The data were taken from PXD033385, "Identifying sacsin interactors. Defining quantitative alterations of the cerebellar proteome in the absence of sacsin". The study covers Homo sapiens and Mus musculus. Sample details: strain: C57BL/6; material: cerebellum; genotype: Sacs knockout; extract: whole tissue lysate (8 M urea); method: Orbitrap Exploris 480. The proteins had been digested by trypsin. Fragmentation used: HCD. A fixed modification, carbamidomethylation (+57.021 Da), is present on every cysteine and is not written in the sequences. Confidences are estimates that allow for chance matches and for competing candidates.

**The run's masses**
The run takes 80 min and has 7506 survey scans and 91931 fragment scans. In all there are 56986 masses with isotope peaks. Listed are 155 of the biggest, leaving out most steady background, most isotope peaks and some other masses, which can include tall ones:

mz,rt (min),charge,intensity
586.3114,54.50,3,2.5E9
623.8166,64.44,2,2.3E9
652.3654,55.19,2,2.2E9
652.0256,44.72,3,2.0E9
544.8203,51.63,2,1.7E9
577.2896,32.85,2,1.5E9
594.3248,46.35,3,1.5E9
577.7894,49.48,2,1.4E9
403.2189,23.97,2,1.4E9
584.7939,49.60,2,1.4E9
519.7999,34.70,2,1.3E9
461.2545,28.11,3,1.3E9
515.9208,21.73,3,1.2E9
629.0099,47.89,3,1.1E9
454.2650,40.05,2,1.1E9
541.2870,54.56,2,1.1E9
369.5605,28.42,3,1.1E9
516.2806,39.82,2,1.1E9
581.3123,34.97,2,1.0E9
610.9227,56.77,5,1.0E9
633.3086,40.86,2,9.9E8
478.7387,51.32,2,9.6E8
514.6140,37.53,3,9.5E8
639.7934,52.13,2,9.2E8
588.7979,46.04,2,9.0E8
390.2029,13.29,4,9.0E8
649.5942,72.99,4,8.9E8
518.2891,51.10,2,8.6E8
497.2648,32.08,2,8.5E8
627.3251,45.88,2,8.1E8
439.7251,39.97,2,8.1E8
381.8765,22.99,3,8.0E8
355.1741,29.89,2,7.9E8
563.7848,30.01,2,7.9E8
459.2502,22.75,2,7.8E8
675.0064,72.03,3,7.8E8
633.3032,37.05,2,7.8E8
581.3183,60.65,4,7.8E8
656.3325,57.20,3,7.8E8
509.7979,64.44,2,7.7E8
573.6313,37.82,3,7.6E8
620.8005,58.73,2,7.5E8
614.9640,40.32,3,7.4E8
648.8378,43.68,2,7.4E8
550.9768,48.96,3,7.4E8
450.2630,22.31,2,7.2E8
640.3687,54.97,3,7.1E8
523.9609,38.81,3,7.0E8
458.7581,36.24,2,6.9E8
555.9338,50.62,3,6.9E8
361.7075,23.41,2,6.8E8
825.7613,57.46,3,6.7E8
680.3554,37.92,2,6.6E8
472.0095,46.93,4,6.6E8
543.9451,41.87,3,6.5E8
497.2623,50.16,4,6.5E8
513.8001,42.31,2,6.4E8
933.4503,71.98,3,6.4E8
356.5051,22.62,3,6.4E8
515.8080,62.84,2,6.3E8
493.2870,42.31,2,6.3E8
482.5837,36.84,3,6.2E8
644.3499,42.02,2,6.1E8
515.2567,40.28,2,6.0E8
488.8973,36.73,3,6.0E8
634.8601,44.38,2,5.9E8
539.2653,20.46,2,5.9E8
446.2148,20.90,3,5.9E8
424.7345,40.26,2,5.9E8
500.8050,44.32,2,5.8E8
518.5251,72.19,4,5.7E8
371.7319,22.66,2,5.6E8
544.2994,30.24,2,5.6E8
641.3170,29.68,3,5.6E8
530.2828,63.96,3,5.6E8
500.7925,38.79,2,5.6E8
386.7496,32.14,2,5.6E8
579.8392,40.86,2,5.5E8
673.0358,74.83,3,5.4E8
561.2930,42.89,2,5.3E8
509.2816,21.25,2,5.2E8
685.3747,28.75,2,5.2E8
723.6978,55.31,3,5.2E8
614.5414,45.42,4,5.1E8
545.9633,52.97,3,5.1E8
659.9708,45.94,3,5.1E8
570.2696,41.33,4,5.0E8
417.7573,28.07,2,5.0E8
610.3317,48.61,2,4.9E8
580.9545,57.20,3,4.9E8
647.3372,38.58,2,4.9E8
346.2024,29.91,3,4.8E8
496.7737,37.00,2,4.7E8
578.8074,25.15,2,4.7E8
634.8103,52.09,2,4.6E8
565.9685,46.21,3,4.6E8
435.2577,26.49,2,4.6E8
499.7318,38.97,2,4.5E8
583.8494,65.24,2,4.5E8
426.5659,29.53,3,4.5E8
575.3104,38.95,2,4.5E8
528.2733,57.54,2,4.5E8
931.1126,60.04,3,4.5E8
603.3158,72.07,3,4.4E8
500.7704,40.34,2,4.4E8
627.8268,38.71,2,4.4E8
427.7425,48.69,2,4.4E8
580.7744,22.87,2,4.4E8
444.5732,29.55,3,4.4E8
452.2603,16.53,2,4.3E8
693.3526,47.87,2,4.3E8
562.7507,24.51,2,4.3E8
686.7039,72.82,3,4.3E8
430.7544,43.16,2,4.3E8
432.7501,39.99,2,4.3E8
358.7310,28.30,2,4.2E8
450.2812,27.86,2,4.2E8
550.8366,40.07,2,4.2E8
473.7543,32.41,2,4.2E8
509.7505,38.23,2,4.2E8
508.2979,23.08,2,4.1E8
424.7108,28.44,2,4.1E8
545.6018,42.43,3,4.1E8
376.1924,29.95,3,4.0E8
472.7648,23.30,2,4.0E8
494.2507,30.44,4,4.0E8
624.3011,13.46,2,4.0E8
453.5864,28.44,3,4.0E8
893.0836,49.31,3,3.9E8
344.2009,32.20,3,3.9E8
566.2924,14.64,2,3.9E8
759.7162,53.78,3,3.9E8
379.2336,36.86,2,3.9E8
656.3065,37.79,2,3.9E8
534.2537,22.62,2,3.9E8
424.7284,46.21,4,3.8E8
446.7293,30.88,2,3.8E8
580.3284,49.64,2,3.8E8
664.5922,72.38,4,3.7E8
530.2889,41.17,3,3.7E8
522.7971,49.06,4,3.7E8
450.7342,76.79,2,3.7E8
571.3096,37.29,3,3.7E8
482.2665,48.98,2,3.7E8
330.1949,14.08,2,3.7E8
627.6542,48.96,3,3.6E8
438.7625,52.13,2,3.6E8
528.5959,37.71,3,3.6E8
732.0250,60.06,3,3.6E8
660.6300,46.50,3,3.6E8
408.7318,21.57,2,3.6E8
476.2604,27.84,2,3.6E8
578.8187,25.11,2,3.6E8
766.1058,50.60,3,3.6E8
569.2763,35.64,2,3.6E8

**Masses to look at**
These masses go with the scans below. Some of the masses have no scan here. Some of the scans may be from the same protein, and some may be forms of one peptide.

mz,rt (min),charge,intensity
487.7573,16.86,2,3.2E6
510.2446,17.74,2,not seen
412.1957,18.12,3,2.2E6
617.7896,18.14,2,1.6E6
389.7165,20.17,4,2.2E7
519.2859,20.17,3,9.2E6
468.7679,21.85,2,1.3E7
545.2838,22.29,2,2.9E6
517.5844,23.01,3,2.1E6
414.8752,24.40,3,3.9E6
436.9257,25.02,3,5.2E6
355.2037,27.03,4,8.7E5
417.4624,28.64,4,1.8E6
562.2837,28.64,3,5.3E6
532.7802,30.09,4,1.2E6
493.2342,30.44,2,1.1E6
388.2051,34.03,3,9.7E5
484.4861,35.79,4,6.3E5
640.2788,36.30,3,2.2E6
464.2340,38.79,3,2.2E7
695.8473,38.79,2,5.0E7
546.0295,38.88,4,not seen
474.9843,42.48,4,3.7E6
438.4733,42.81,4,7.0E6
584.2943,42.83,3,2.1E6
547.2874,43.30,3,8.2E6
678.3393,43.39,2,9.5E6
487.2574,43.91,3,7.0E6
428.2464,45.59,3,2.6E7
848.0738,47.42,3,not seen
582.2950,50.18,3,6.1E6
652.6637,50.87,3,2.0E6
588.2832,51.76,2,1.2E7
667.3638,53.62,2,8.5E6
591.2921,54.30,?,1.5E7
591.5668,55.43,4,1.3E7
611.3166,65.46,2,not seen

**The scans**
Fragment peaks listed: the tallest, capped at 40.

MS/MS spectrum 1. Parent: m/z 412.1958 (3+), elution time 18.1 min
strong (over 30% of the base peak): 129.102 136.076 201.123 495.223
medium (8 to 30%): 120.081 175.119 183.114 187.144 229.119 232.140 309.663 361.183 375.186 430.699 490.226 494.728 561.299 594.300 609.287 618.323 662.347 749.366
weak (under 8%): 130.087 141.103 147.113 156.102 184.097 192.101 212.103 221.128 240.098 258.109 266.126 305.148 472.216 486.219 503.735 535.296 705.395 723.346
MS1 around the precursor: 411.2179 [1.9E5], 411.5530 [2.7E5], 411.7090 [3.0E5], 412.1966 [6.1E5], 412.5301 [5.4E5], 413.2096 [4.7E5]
Ions assigned:
175.119: y1
232.140: y2
361.183: y3
490.226: y4
618.323: y5
309.663: y5 2+
749.366: y6
375.186: y6 2+
503.735: y8 2+
229.119: b2
486.219: b4
472.216: y4-H2O
430.699: y7-H2O 2+
494.728: y8-H2O 2+
495.223: y8-NH3 2+
201.123: a2
240.098: internal QE-H2O
258.109: internal QE
Match: DLQEMKEEGR
Estimated probability: 0.99
Other contenders: none close
Source protein: Solute carrier family 2, facilitated glucose transporter member 1 (Slc2a1, P17809)

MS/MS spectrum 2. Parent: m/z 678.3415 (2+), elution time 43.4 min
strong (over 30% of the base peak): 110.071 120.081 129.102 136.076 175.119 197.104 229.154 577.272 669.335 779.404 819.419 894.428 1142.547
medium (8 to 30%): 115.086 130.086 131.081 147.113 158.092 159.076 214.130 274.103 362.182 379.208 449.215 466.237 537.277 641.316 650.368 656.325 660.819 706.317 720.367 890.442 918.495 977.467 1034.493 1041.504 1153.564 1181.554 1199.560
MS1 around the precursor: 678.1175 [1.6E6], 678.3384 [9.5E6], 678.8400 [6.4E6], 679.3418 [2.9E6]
Ions assigned:
175.119: y1
379.208: y3
466.237: y4
537.277: y5
650.368: y6
779.404: y7
894.428: y8
1041.504: y9
1142.547: y10
214.130: b2
577.272: b5
706.317: b6
890.442: b8
977.467: b9
1034.493: b10
1181.554: b11
158.092: y1-NH3
362.182: y3-NH3
449.215: y4-NH3
641.316: y11-NH3 2+
197.104: b2-NH3
1153.564: a11
669.335: prec-H2O 2+
131.081: internal AS-CO
159.076: internal AS
120.081: immonium F
Match: GRTFDEIASGFR
Estimated probability: 0.90
Other contenders: none close
Source protein: Solute carrier family 2, facilitated glucose transporter member 1 (Slc2a1, P17809)

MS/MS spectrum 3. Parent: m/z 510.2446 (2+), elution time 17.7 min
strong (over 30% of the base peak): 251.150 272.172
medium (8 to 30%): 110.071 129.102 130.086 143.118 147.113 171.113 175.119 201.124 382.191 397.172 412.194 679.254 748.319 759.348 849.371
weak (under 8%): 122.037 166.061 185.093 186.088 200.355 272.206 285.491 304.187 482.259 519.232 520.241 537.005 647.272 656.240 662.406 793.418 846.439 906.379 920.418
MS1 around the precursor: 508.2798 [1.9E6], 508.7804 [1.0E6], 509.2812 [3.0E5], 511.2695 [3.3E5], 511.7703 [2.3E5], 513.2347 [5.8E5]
Ions assigned:
175.119: y1
272.172: y2
849.371: y7
920.418: y8
171.113: b2
748.319: b7
143.118: a2
Match: VATTEMDPR
Estimated probability: 0.99
Other contenders: none close
Source protein: EPM2A-interacting protein 1 (Epm2aip1, Q8VEH5)

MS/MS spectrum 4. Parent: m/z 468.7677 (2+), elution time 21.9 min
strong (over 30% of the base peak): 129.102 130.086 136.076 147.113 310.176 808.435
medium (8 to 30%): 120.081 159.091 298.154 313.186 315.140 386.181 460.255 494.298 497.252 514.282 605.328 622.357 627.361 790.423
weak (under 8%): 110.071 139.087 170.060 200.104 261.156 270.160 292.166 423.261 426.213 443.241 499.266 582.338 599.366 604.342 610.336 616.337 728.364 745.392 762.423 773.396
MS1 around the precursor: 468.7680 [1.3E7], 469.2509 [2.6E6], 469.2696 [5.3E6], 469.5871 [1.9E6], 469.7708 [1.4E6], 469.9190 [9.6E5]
Ions assigned:
147.113: y1
310.176: y2
423.261: y3
494.298: y4
622.357: y5
808.435: y6
443.241: b3
514.282: b4
627.361: b5
790.423: b6
129.102: y1-H2O
130.086: y1-NH3
292.166: y2-H2O
605.328: y5-NH3
298.154: b2-NH3
426.213: b3-NH3
497.252: b4-NH3
610.336: b5-NH3
773.396: b6-NH3
599.366: a5
460.255: prec-NH3 2+
200.104: internal QA
313.186: internal QAI
386.181: internal WQA
499.266: internal WQAI
136.076: immonium Y
159.091: immonium W
Match: KWQAIYK
Estimated probability: 0.99
Other contenders: none close
Source protein: Calpain small subunit 1 (Capns1, O88456)

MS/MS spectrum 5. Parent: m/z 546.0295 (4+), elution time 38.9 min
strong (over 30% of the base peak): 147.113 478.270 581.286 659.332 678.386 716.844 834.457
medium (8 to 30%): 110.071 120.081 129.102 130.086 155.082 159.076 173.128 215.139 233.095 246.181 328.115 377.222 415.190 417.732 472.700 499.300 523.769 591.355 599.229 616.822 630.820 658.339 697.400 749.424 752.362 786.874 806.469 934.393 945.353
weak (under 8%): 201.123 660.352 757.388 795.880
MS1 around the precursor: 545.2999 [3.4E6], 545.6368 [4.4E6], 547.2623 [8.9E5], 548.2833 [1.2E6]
Ions assigned:
147.113: y1
246.181: y2
377.222: y3
478.270: y4
591.355: y5
678.386: y6
749.424: y7
499.300: b5
697.400: b7
834.457: b8
417.732: b8 2+
523.769: b10 2+
581.286: b11 2+
630.820: b12 2+
659.332: b13 2+
716.844: b14 2+
752.362: b15 2+
795.880: b16 2+
129.102: y1-H2O
130.086: y1-NH3
786.874: b16-H2O 2+
806.469: a8
159.076: internal AS
173.128: internal SL-CO
201.123: internal SL
215.139: internal LT
233.095: internal TM
328.115: internal PDD
599.229: internal PDDVGD
110.071: immonium H
Match: GRVSVPTHPDDVGDASLTMVK
Estimated probability: 0.99
Other contenders: none close
Source protein: Versican core protein (Vcan, Q62059)

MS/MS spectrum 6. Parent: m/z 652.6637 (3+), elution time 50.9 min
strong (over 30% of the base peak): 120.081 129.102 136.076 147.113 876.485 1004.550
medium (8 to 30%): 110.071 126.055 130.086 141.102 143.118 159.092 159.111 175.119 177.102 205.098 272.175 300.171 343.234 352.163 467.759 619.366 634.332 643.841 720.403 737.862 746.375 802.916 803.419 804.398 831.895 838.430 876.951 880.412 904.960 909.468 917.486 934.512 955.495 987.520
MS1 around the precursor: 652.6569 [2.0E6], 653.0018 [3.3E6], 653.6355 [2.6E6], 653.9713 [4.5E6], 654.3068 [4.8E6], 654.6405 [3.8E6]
Ions assigned:
147.113: y1
343.234: y3
746.375: y12 2+
802.916: y13 2+
904.960: y15 2+
205.098: b2
352.163: b3
129.102: y1-H2O
130.086: y1-NH3
737.862: y12-NH3 2+
177.102: a2
120.081: immonium F
803.419: y13 2+ isotope
Match: FGFLQEFSKEERDPVK
Estimated probability: 0.90
Other contenders: none close
Source protein: Contactin-2 (Cntn2, Q61330)

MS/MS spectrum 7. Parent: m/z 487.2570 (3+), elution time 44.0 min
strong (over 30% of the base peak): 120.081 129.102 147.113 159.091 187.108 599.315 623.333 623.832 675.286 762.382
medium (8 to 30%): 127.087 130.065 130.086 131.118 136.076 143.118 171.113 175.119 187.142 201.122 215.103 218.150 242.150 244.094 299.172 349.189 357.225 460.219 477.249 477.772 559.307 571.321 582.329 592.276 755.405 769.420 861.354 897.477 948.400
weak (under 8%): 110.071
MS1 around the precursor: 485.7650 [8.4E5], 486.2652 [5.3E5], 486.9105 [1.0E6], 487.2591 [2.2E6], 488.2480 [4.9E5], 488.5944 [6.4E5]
Ions assigned:
147.113: y1
218.150: y2
349.189: y3
477.249: y4
592.276: y5
762.382: y7
623.333: y11 2+
215.103: b2
599.315: b5
755.405: b7
129.102: y1-H2O
130.086: y1-NH3
201.122: y2-NH3
460.219: y4-NH3
187.108: a2
571.321: a5
143.118: internal GL-CO
171.113: internal GL
244.094: internal DQ
623.832: y11 2+ isotope
Match: DVDRIVGLDQMAK
Estimated probability: 0.99
Other contenders: none close
Source protein: Myosin-11 (Myh11, O08638)

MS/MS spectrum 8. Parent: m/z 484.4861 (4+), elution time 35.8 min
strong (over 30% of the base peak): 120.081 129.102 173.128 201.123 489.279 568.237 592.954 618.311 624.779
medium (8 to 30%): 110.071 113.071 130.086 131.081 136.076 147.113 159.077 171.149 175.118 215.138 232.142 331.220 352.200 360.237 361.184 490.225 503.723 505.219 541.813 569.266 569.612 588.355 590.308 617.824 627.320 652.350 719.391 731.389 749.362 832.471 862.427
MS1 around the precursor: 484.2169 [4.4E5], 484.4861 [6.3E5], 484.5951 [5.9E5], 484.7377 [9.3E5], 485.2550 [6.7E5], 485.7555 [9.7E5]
Against scan 1, this peptide measures about 700.35 Da heavier. The peaks in common include scan 1's y1, y2, y3, y4, y5 and y6.
Ions assigned:
175.118: y1
232.142: y2
361.184: y3
490.225: y4
618.311: y5
749.362: y6
569.266: y14 3+
592.954: y15 3+
159.077: b2
131.081: a2
Match: GTADVTRDLQEMKEEGR
Estimated probability: 0.99
Other contenders: none close
Source protein: Solute carrier family 2, facilitated glucose transporter member 1 (Slc2a1, P17809)
Probably co-isolated: FGYHIIMVEGRK/3 at m/z 483.93, with y1 147.113, y3 360.237, y4 489.279, b4 505.219, b6 731.389, y7 832.471, b7 862.427

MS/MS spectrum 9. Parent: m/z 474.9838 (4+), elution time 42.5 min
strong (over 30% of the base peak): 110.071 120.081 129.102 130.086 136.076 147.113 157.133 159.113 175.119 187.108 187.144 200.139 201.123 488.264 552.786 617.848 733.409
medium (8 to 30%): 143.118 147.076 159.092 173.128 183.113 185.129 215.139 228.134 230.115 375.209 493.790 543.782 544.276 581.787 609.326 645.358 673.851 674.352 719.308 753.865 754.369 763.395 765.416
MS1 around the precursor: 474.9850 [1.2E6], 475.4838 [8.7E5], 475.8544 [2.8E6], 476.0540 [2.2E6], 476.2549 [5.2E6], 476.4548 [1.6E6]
Ions assigned:
175.119: y1
488.264: y7 2+
552.786: y8 2+
609.326: y9 2+
673.851: y10 2+
753.865: y11 2+
228.134: b2
543.782: y8-H2O 2+
544.276: y8-NH3 2+
200.139: a2
110.071: immonium H
136.076: immonium Y
674.352: y10 2+ isotope
754.369: y11 2+ isotope
Match: NLYCELEELQHHRR
Estimated probability: 0.99
Other contenders: none close
Source protein: Coiled-coil domain-containing protein 136 (Ccdc136, Q3TVA9)

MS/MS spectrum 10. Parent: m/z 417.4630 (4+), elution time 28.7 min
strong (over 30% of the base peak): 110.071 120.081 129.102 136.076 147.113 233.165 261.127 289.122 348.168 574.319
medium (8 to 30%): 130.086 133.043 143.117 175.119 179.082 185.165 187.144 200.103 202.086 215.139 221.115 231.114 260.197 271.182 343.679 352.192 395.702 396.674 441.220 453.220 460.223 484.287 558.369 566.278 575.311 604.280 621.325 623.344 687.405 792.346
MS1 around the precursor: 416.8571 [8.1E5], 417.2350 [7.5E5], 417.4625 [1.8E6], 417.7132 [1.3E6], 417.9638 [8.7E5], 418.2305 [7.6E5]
Ions assigned:
147.113: y1
566.278: y4
395.702: y6 2+
129.102: y1-H2O
130.086: y1-NH3
133.043: immonium C(cam)
136.076: immonium Y
Match: KGIEGTYQE[Dehydrated]LCMKK
Estimated probability: 0.25
Other contenders: MLKPTESMKNSCLK [0.20]; KGIEGT[Dehydrated]YQELCMKK [0.10]
Source protein: Long-chain-fatty-acid--CoA ligase 6 (Acsl6, Q91WC3), if the peptide is right

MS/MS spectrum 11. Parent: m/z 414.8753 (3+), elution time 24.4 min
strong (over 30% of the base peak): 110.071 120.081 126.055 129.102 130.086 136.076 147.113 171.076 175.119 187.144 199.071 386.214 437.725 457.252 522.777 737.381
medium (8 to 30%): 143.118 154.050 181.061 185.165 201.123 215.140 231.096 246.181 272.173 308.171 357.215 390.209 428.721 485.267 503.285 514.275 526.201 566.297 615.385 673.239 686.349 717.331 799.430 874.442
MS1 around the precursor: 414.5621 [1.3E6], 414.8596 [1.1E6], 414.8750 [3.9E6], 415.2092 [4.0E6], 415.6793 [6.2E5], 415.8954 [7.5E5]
Ions assigned:
147.113: y1
246.181: y2
503.285: y4
737.381: y6
874.442: y7
437.725: y7 2+
522.777: y9 2+
566.297: y10 2+
199.071: b2
129.102: y1-H2O
130.086: y1-NH3
357.215: y3-NH3
485.267: y4-H2O
428.721: y7-H2O 2+
181.061: b2-H2O
171.076: a2
308.171: internal GLH
110.071: immonium H
120.081: immonium F
Match: E[Dehydrated]SGLHSFEQVK
Estimated probability: 0.70
Other contenders: ES[Dehydrated]GLHSFEQVK [0.20]
Localization is not certain.
Source protein: Long-chain-fatty-acid--CoA ligase 6 (Acsl6, Q91WC3)

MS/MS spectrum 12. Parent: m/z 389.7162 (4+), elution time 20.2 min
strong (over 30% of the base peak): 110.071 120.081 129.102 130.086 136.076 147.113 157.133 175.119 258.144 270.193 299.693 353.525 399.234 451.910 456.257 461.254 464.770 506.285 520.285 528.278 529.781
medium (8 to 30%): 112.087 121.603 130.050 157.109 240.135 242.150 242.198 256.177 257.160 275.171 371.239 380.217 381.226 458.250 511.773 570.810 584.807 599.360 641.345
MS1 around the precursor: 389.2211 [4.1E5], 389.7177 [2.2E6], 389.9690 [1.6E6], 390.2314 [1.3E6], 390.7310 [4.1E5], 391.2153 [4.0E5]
Ions assigned:
147.113: y1
275.171: y2
458.250: y7 2+
270.193: b2
399.234: b3
528.278: b4
456.257: b7 2+
520.285: b8 2+
584.807: b9 2+
641.345: b10 2+
129.102: y1-H2O
130.086: y1-NH3
257.160: y2-H2O
258.144: y2-NH3
506.285: y8-NH3 2+
381.226: b3-H2O
511.773: b8-NH3 2+
242.198: a2
371.239: a3
242.150: internal LQ
112.087: immonium R-NH3
Match: RLEELRNQELQK
Estimated probability: 0.90
Other contenders: none close
Source protein: Paraspeckle component 1 (Pspc1, Q8R326)

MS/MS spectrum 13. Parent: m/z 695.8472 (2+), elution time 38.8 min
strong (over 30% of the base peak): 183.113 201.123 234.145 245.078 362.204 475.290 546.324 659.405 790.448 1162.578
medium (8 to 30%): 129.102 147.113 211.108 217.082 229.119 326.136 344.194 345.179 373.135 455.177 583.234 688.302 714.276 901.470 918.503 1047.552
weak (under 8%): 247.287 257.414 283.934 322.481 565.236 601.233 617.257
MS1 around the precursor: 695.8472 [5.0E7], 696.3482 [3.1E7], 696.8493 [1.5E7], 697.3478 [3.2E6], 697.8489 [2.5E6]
Ions assigned:
147.113: y1
234.145: y2
362.204: y3
475.290: y4
546.324: y5
659.405: y6
790.448: y7
918.503: y8
1047.552: y9
1162.578: y10
229.119: b2
129.102: y1-H2O
344.194: y3-H2O
345.179: y3-NH3
901.470: y8-NH3
211.108: b2-H2O
326.136: b3-H2O
455.177: b4-H2O
583.234: b5-H2O
714.276: b6-H2O
201.123: a2
217.082: internal DE-CO
245.078: internal DE
373.135: internal DEQ
Match: EVDEQMLAIQSK
Estimated probability: 0.99
Other contenders: none close
Source protein: Tubulin beta-3 chain (Tubb3, Q9ERD7) (or a close relative)

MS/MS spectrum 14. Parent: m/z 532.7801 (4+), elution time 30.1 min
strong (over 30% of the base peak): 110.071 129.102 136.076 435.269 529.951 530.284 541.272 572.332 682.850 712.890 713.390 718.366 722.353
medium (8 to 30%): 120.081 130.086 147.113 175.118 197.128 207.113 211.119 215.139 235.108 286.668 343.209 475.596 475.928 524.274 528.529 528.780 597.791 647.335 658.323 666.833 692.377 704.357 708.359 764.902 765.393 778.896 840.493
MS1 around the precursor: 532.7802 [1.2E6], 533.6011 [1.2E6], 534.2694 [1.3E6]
Ions assigned:
175.118: y1
435.269: y3
572.332: y4
286.668: y4 2+
343.209: y5 2+
712.890: y11 2+
475.596: y11 3+
529.951: y12 3+
541.272: b5
658.323: b11 2+
722.353: b12 2+
778.896: b13 2+
211.119: b2-NH3
528.529: prec-NH3 4+
110.071: immonium H
120.081: immonium F
136.076: immonium Y
475.928: y11 3+ isotope
528.780: prec-NH3 4+ isotope
530.284: y12 3+ isotope
713.390: y11 2+ isotope
Match: ARPTDYPTREQQLHFIR
Estimated probability: 0.90
Other contenders: none close
Source protein: Choline/ethanolamine kinase (Chkb, O55229)

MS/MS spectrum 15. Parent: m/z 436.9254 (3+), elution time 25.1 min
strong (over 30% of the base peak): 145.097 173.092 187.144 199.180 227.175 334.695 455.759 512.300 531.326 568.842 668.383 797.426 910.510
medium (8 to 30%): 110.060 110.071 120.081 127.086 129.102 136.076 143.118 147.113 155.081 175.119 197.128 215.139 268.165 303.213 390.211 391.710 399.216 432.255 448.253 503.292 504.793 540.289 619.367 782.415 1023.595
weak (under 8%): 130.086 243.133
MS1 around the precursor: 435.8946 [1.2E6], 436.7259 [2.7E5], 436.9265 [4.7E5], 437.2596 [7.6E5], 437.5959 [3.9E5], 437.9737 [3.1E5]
Ions assigned:
147.113: y1
303.213: y2
432.255: y3
531.326: y4
668.383: y5
334.695: y5 2+
797.426: y6
399.216: y6 2+
910.510: y7
455.759: y7 2+
1023.595: y8
512.300: y8 2+
568.842: y9 2+
619.367: y10 2+
173.092: b2
129.102: y1-H2O
130.086: y1-NH3
390.211: y6-H2O 2+
503.292: y8-H2O 2+
155.081: b2-H2O
268.165: b3-H2O
145.097: a2
187.144: internal TL-CO
197.128: internal TL-H2O
199.180: internal LL-CO
215.139: internal TL
227.175: internal LL
243.133: internal LE
110.071: immonium H
Match: ATLLLEHVERK
Estimated probability: 0.99
Other contenders: none close
Source protein: Long-chain-fatty-acid--CoA ligase 6 (Acsl6, Q91WC3)

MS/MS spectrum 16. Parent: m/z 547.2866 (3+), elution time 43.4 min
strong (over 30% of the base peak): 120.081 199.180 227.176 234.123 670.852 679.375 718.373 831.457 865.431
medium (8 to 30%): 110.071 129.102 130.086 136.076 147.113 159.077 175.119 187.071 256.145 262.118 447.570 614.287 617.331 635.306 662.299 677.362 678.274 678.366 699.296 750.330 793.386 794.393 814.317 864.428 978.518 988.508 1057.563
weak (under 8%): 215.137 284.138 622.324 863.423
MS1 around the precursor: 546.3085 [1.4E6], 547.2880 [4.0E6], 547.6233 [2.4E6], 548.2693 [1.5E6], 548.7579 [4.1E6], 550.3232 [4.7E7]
Ions assigned:
147.113: y1
1057.563: y9
622.324: y10 2+
670.852: y11 2+
447.570: y11 3+
187.071: b2
129.102: y1-H2O
130.086: y1-NH3
159.077: a2
Match: GEIPWSQELRPEAK
Estimated probability: 0.90
Other contenders: none close
Source protein: 3-phosphoinositide-dependent protein kinase 1 (Pdpk1, Q9Z2A0)

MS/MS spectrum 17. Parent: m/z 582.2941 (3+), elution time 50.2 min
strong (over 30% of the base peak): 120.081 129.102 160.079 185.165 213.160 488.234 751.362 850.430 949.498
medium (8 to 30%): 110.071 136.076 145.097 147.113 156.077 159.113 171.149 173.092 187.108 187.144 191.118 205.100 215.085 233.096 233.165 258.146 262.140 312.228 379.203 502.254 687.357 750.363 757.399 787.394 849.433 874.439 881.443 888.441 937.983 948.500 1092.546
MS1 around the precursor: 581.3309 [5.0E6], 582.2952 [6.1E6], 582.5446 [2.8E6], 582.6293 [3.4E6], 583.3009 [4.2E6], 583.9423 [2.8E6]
Ions assigned:
156.077: y1
187.108: b2
502.254: b5
159.113: a2
110.071: immonium H
136.076: immonium Y
Match: VSDTVVEPYNATLSIH
Estimated probability: 0.30
Other contenders: none close
Source protein: Tubulin beta-3 chain (Tubb3, Q9ERD7), if the peptide is right

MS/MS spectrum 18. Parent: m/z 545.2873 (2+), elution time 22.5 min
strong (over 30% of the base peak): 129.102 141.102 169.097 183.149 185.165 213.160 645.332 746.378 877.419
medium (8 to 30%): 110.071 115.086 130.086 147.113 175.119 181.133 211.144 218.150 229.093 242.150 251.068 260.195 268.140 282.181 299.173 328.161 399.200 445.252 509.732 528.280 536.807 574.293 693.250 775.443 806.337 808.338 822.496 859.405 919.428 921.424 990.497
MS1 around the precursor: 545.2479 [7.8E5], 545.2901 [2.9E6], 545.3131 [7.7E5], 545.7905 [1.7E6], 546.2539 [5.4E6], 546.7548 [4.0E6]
Ions assigned:
175.119: y1
574.293: y5
746.378: y7
877.419: y8
990.497: y9
213.160: b2
445.252: b4
645.332: b6
859.405: y8-H2O
185.165: a2
Match: VLMTAEAAQR
Estimated probability: 0.99
Other contenders: none close
Source protein: Acetyl-CoA acetyltransferase, mitochondrial (Acat1, Q8QZT1)

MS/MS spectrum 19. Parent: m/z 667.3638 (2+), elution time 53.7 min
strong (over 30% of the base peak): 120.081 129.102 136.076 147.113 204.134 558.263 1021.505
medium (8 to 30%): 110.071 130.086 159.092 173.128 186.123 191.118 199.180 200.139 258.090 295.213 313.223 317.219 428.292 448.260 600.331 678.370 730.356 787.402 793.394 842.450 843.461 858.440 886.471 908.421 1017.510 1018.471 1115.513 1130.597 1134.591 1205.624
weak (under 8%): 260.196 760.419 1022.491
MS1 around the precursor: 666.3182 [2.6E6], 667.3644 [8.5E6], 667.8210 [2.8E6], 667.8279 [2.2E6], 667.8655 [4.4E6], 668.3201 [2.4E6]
Ions assigned:
147.113: y1
204.134: y2
317.219: y3
448.260: y4
678.370: y6
793.394: y7
908.421: y8
1021.505: y9
1134.591: y10
1205.624: y11
200.139: b2
313.223: b3
787.402: b7
886.471: b8
1017.510: b9
1130.597: b10
129.102: y1-H2O
130.086: y1-NH3
186.123: y2-H2O
295.213: b3-H2O
Match: KAILDDMVMLGK
Estimated probability: 0.99
Other contenders: none close
Source protein: Long-chain-fatty-acid--CoA ligase 6 (Acsl6, Q91WC3)

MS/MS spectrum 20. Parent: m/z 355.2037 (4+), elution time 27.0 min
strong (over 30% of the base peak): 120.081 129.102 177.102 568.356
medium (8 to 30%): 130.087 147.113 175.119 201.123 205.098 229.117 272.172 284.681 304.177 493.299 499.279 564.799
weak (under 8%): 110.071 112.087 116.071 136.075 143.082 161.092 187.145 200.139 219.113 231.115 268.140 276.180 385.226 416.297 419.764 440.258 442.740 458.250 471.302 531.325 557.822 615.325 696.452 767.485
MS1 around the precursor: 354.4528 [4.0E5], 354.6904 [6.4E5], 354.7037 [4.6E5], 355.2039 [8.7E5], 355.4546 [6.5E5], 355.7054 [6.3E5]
Ions assigned:
147.113: y1
471.302: y4
568.356: y5
284.681: y5 2+
696.452: y6
767.485: y7
419.764: y8 2+
493.299: y9 2+
557.822: y10 2+
205.098: b2
129.102: y1-H2O
130.087: y1-NH3
177.102: a2
143.082: internal AA
200.139: internal AK
201.123: internal VE-CO
219.113: internal FA
229.117: internal VE
112.087: immonium R-NH3
120.081: immonium F
Match: GFVEFAAKPPARK
Estimated probability: 0.99
Other contenders: none close
Source protein: Paraspeckle component 1 (Pspc1, Q8R326)

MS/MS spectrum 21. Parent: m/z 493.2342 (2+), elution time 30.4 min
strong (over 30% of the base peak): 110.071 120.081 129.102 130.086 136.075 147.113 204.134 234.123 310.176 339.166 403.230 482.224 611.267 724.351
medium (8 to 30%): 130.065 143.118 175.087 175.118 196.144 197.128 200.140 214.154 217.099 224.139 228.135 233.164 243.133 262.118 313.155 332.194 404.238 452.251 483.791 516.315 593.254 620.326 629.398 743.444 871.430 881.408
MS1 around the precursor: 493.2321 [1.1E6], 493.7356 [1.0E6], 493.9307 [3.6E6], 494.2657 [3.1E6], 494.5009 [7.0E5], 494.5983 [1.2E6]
Ions assigned:
147.113: y1
310.176: y2
482.224: y4
611.267: y5
724.351: y6
262.118: b2
129.102: y1-H2O
130.086: y1-NH3
593.254: y5-H2O
234.123: a2
243.133: internal IE
120.081: immonium F
136.075: immonium Y
Match: NFIEGDYK
Estimated probability: 0.99
Other contenders: none close
Source protein: Endophilin-B1 (Sh3glb1, Q9JK48)

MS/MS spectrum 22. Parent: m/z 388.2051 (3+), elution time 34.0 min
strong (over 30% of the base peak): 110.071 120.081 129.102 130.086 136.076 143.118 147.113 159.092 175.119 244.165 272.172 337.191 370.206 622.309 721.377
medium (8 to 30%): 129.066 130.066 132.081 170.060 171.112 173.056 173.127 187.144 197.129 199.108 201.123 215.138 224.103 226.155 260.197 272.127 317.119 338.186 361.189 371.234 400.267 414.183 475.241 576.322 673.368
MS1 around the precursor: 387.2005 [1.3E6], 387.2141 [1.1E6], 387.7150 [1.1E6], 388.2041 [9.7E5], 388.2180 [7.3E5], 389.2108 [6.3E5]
Ions assigned:
175.119: y1
338.186: y2
475.241: y3
622.309: y4
721.377: y5
361.189: y5 2+
171.112: b2
143.118: a2
110.071: immonium H
120.081: immonium F
136.076: immonium Y
Match: AVDGVVFHYR
Estimated probability: 0.99
Other contenders: none close
Source protein: Versican core protein (Vcan, Q62059)

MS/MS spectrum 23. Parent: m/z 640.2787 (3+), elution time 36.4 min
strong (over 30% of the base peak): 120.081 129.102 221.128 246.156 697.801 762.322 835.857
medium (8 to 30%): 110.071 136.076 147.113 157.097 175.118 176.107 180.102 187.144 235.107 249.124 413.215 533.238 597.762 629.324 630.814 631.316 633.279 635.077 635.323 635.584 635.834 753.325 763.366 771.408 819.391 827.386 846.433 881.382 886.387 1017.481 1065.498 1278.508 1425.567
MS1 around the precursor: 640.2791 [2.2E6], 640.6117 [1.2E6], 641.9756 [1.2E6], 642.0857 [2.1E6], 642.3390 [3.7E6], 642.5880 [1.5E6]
Ions assigned:
175.118: y1
246.156: y2
533.238: y9 2+
597.762: y10 2+
633.279: y11 2+
697.801: y12 2+
762.322: y13 2+
835.857: y14 2+
886.387: y15 2+
249.124: b2
221.128: a2
120.081: immonium F
Match: FTFEEAEAECTSRDAR
Estimated probability: 0.99
Other contenders: none close
Source protein: Versican core protein (Vcan, Q62059)

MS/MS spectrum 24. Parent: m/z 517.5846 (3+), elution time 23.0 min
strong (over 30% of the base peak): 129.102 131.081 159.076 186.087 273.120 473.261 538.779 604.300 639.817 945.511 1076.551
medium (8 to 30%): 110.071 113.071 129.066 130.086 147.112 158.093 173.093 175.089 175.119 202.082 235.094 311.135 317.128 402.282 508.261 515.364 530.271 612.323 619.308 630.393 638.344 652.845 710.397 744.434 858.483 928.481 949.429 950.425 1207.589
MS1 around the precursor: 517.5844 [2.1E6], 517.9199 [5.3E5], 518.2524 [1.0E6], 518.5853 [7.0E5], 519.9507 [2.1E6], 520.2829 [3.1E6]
Ions assigned:
147.112: y1
402.282: y3
515.364: y4
630.393: y5
744.434: y6
858.483: y7
945.511: y8
473.261: y8 2+
1076.551: y9
538.779: y9 2+
1207.589: y10
604.300: y10 2+
639.817: y11 2+
159.076: b2
273.120: b3
129.102: y1-H2O
130.086: y1-NH3
928.481: y8-NH3
530.271: y9-NH3 2+
131.081: a2
158.093: internal NA-CO
186.087: internal NA
202.082: internal SN
317.128: internal NAM
Match: ASNAMMSNNDLVRK
Estimated probability: 0.99
Other contenders: none close
Source protein: Tropomodulin-1 (Tmod1, P49813)

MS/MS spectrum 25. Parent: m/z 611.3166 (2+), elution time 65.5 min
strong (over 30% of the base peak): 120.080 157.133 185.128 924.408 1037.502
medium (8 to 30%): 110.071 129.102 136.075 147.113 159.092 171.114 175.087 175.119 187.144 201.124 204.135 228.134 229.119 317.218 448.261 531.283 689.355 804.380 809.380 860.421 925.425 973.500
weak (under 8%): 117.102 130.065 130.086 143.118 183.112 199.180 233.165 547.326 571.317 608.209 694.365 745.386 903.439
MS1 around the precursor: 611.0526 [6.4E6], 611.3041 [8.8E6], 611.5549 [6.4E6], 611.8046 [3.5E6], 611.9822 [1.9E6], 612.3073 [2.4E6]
Compared with scan 19, the neutral mass is about 112.09 Da lighter. The peaks in common include scan 19's y1, y2, y3 and y4.
Ions assigned:
147.113: y1
204.135: y2
317.218: y3
448.261: y4
547.326: y5
694.365: y6
809.380: y7
924.408: y8
1037.502: y9
185.128: b2
129.102: y1-H2O
130.086: y1-NH3
745.386: y7-CH4SO
860.421: y8-CH4SO
973.500: y9-CH4SO
157.133: a2
143.118: internal LG-CO
171.114: internal LG
201.124: internal LD-CO
229.119: internal LD
Match: AILDDM[Oxidation]VMLGK
Estimated probability: 0.99
Other contenders: none close
Source protein: Long-chain-fatty-acid--CoA ligase 6 (Acsl6, Q91WC3)

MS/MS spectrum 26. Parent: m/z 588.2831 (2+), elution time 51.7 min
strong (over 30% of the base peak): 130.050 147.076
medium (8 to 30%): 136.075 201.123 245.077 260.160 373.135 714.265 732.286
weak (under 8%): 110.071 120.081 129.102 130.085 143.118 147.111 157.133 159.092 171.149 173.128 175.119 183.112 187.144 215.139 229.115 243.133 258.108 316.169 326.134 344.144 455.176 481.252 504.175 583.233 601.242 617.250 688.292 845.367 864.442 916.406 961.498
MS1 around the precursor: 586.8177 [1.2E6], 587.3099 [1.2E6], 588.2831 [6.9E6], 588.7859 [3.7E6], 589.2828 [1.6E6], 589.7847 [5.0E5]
Against scan 13, the neutral mass is about 215.13 Da lighter. The peaks in common include scan 13's b2. Shifted by that mass: scan 13's y3 to 147.076 (y1 here), y4 to 260.160 (y2 here).
Ions assigned:
147.076: y1
260.160: y2
229.115: b2
344.144: b3
601.242: b5
732.286: b6
845.367: b7
916.406: b8
130.050: y1-NH3
243.133: y2-NH3
326.134: b3-H2O
455.176: b4-H2O
583.233: b5-H2O
201.123: a2
245.077: internal DE
258.108: internal EQ
316.169: internal MLA
373.135: internal DEQ
504.175: internal DEQM
Match: EVDEQMLAIQ
Estimated probability: 0.99
Other contenders: none close
Source protein: Tubulin beta-3 chain (Tubb3, Q9ERD7) (or a close relative)

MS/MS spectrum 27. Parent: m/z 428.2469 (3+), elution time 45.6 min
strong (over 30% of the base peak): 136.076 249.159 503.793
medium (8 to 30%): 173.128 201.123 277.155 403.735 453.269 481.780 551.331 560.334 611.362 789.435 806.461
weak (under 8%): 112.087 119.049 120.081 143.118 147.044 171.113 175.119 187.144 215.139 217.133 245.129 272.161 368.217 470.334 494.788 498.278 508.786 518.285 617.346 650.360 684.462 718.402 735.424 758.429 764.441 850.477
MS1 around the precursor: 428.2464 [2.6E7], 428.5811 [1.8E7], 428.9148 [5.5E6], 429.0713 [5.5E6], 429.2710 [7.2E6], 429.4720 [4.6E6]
Ions assigned:
175.119: y1
735.424: y6
368.217: y6 2+
806.461: y7
403.735: y7 2+
453.269: y8 2+
503.793: y9 2+
560.334: y10 2+
277.155: b2
518.285: y4-NH3
617.346: y5-NH3
718.402: y6-NH3
789.435: y7-NH3
494.788: y9-H2O 2+
551.331: y10-H2O 2+
249.159: a2
143.118: internal VA-CO
171.113: internal VA
173.128: internal TV-CO
187.144: internal LT-CO
201.123: internal TV
215.139: internal LT
272.161: internal TVA
112.087: immonium R-NH3
120.081: immonium F
136.076: immonium Y
Match: YLTVATVFRGR
Estimated probability: 0.99
Other contenders: none close
Source protein: Tubulin beta-3 chain (Tubb3, Q9ERD7)

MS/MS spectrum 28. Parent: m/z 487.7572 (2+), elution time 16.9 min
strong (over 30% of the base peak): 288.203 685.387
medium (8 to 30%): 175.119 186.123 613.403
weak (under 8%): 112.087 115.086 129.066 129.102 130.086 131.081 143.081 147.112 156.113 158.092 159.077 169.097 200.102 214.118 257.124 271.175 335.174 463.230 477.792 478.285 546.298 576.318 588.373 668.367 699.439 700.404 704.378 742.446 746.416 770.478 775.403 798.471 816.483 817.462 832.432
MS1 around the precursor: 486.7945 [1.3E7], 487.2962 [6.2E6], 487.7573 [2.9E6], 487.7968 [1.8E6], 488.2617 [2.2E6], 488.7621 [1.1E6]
Ions assigned:
147.112: y1
335.174: y3
463.230: y4
576.318: y5
704.378: y6
775.403: y7
832.432: y8
143.081: b2
200.102: b3
129.102: y1-H2O
130.086: y1-NH3
115.086: a2
Match: AAGAQIQGMK
Estimated probability: 0.90
Other contenders: none close
Source protein: NAD(P) transhydrogenase, mitochondrial (Nnt, Q61941)

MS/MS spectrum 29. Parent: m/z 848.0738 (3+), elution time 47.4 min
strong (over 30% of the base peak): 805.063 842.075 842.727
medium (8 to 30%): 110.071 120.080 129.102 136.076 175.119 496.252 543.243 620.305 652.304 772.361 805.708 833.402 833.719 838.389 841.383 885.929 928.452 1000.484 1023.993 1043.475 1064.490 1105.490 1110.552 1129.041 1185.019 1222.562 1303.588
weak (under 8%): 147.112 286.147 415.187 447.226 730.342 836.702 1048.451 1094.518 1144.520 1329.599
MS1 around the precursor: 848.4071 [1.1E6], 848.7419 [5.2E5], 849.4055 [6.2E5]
Ions assigned:
175.119: y1
496.252: y4
772.361: y6
1303.588: y11
652.304: y11 2+
1000.484: y17 2+
1129.041: y19 2+
805.063: y20 3+
286.147: b2
415.187: b3
543.243: b4
447.226: b7 2+
620.305: b10 2+
885.929: b15 2+
1023.993: b17 2+
1094.518: b9-NH3
842.075: prec-H2O 3+
120.080: immonium F
136.076: immonium Y
Match: EREQPPRFAQPGTFEFEYASR
Estimated probability: 0.90
Other contenders: none close
Source protein: Paraspeckle component 1 (Pspc1, Q8R326)

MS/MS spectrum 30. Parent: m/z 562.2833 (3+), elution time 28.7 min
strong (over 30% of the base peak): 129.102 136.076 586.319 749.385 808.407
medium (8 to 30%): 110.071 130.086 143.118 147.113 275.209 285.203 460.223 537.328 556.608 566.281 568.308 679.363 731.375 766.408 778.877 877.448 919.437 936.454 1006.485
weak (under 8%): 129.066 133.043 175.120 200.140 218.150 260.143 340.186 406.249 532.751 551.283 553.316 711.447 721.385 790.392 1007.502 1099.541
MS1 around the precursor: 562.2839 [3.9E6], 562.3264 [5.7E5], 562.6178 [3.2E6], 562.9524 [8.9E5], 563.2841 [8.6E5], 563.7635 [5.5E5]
Ions assigned:
147.113: y1
275.209: y2
406.249: y3
566.281: y4
679.363: y5
340.186: y5 2+
808.407: y6
778.877: y13 2+
586.319: b6
749.385: b7
877.448: b8
1006.485: b9
129.102: y1-H2O
130.086: y1-NH3
790.392: y6-H2O
919.437: y7-NH3
460.223: y7-NH3 2+
568.308: b6-H2O
731.375: b7-H2O
551.283: b10-H2O 2+
721.385: a7
556.608: prec-NH3 3+
260.143: internal MK
133.043: immonium C(cam)
136.076: immonium Y
Match: KGIEGTYQELCMKK
Estimated probability: 0.99
Other contenders: none close
Source protein: Long-chain-fatty-acid--CoA ligase 6 (Acsl6, Q91WC3)

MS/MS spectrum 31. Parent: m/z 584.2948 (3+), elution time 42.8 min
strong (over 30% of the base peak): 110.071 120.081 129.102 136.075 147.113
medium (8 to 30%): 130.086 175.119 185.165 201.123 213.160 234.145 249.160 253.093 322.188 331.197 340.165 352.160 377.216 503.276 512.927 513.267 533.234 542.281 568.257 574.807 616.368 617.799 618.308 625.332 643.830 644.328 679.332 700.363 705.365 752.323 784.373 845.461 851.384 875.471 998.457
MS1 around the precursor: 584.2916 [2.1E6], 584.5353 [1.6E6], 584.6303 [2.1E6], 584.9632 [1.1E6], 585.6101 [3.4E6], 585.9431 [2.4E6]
Ions assigned:
147.113: y1
234.145: y2
331.197: y3
503.276: y5
616.368: y6
377.216: y7 2+
643.830: y12 2+
700.363: y13 2+
512.927: y14 3+
352.160: b3
752.323: b7
851.384: b8
998.457: b9
568.257: b10 2+
129.102: y1-H2O
130.086: y1-NH3
253.093: internal DH
110.071: immonium H
120.081: immonium F
644.328: y12 2+ isotope
Match: VDHLDGDVFHITAPSK
Estimated probability: 0.99
Other contenders: none close
Source protein: Versican core protein (Vcan, Q62059)

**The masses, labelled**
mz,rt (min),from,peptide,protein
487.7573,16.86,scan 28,AAGAQIQGMK,Nnt
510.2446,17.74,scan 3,VATTEMDPR,Epm2aip1
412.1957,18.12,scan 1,DLQEMKEEGR,Slc2a1
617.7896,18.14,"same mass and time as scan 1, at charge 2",DLQEMKEEGR,Slc2a1
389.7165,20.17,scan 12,RLEELRNQELQK,Pspc1
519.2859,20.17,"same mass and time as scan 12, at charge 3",RLEELRNQELQK,Pspc1
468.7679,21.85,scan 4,KWQAIYK,Capns1
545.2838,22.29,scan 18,VLMTAEAAQR,Acat1
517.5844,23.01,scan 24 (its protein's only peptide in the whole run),ASNAMMSNNDLVRK,Tmod1 (rests on one peptide)
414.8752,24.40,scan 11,E[Dehydrated]SGLHSFEQVK (site uncertain),Acsl6
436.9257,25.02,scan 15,ATLLLEHVERK,Acsl6
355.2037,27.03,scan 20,GFVEFAAKPPARK,Pspc1
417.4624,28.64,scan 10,KGIEGTYQE[Dehydrated]LCMKK (only a guess),"Acsl6, if the peptide is right"
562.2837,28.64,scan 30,KGIEGTYQELCMKK,Acsl6
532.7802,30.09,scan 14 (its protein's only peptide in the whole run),ARPTDYPTREQQLHFIR,Chkb (rests on one peptide)
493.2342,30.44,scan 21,NFIEGDYK,Sh3glb1
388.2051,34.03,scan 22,AVDGVVFHYR,Vcan
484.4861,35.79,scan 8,GTADVTRDLQEMKEEGR,Slc2a1
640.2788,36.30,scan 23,FTFEEAEAECTSRDAR,Vcan
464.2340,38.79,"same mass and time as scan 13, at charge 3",EVDEQMLAIQSK,Tubb3 (or a close relative)
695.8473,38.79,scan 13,EVDEQMLAIQSK,Tubb3 (or a close relative)
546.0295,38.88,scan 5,GRVSVPTHPDDVGDASLTMVK,Vcan
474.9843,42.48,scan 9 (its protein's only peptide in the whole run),NLYCELEELQHHRR,Ccdc136 (rests on one peptide)
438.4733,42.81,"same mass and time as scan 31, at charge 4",VDHLDGDVFHITAPSK,Vcan
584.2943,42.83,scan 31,VDHLDGDVFHITAPSK,Vcan
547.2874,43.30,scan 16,GEIPWSQELRPEAK,Pdpk1
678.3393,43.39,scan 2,GRTFDEIASGFR,Slc2a1
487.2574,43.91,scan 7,DVDRIVGLDQMAK,Myh11
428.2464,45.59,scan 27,YLTVATVFRGR,Tubb3
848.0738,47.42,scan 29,EREQPPRFAQPGTFEFEYASR,Pspc1
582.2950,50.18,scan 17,VSDTVVEPYNATLSIH (only a guess),"Tubb3, if the peptide is right"
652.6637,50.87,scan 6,FGFLQEFSKEERDPVK,Cntn2
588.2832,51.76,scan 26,EVDEQMLAIQ,Tubb3 (or a close relative)
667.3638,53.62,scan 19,KAILDDMVMLGK,Acsl6
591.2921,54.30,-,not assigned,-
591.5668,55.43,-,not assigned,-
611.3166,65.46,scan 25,AILDDM[Oxidation]VMLGK,Acsl6

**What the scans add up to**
- Scans 1, 2 and 8: 3 peptides of Solute carrier family 2, facilitated glucose transporter member 1 (Slc2a1, P17809). These scans cover residues 233-249 and 457-468 of its 492 residues.
- Scans 5, 22, 23 and 31: 4 peptides of Versican core protein (Vcan, Q62059). These scans cover residues 99-119, 146-155 and 245-276 of its 3357 residues.
- Scans 11, 15, 19, 25 and 30: 5 peptides of Long-chain-fatty-acid--CoA ligase 6 (Acsl6, Q91WC3). These scans cover residues 206-216, 615-628 and 632-654 of its 697 residues. Scan 10 may belong here too.
- Scans 12, 20 and 29: 3 peptides of Paraspeckle component 1 (Pspc1, Q8R326). These scans cover residues 198-210, 257-277 and 332-343 of its 523 residues.
- Scans 13, 26 and 27: 3 peptides of Tubulin beta-3 chain (Tubb3, Q9ERD7). These scans cover residues 310-320 and 325-336 of its 450 residues. 2 of the peptides could also come from a close relative. Scan 17 may belong here too.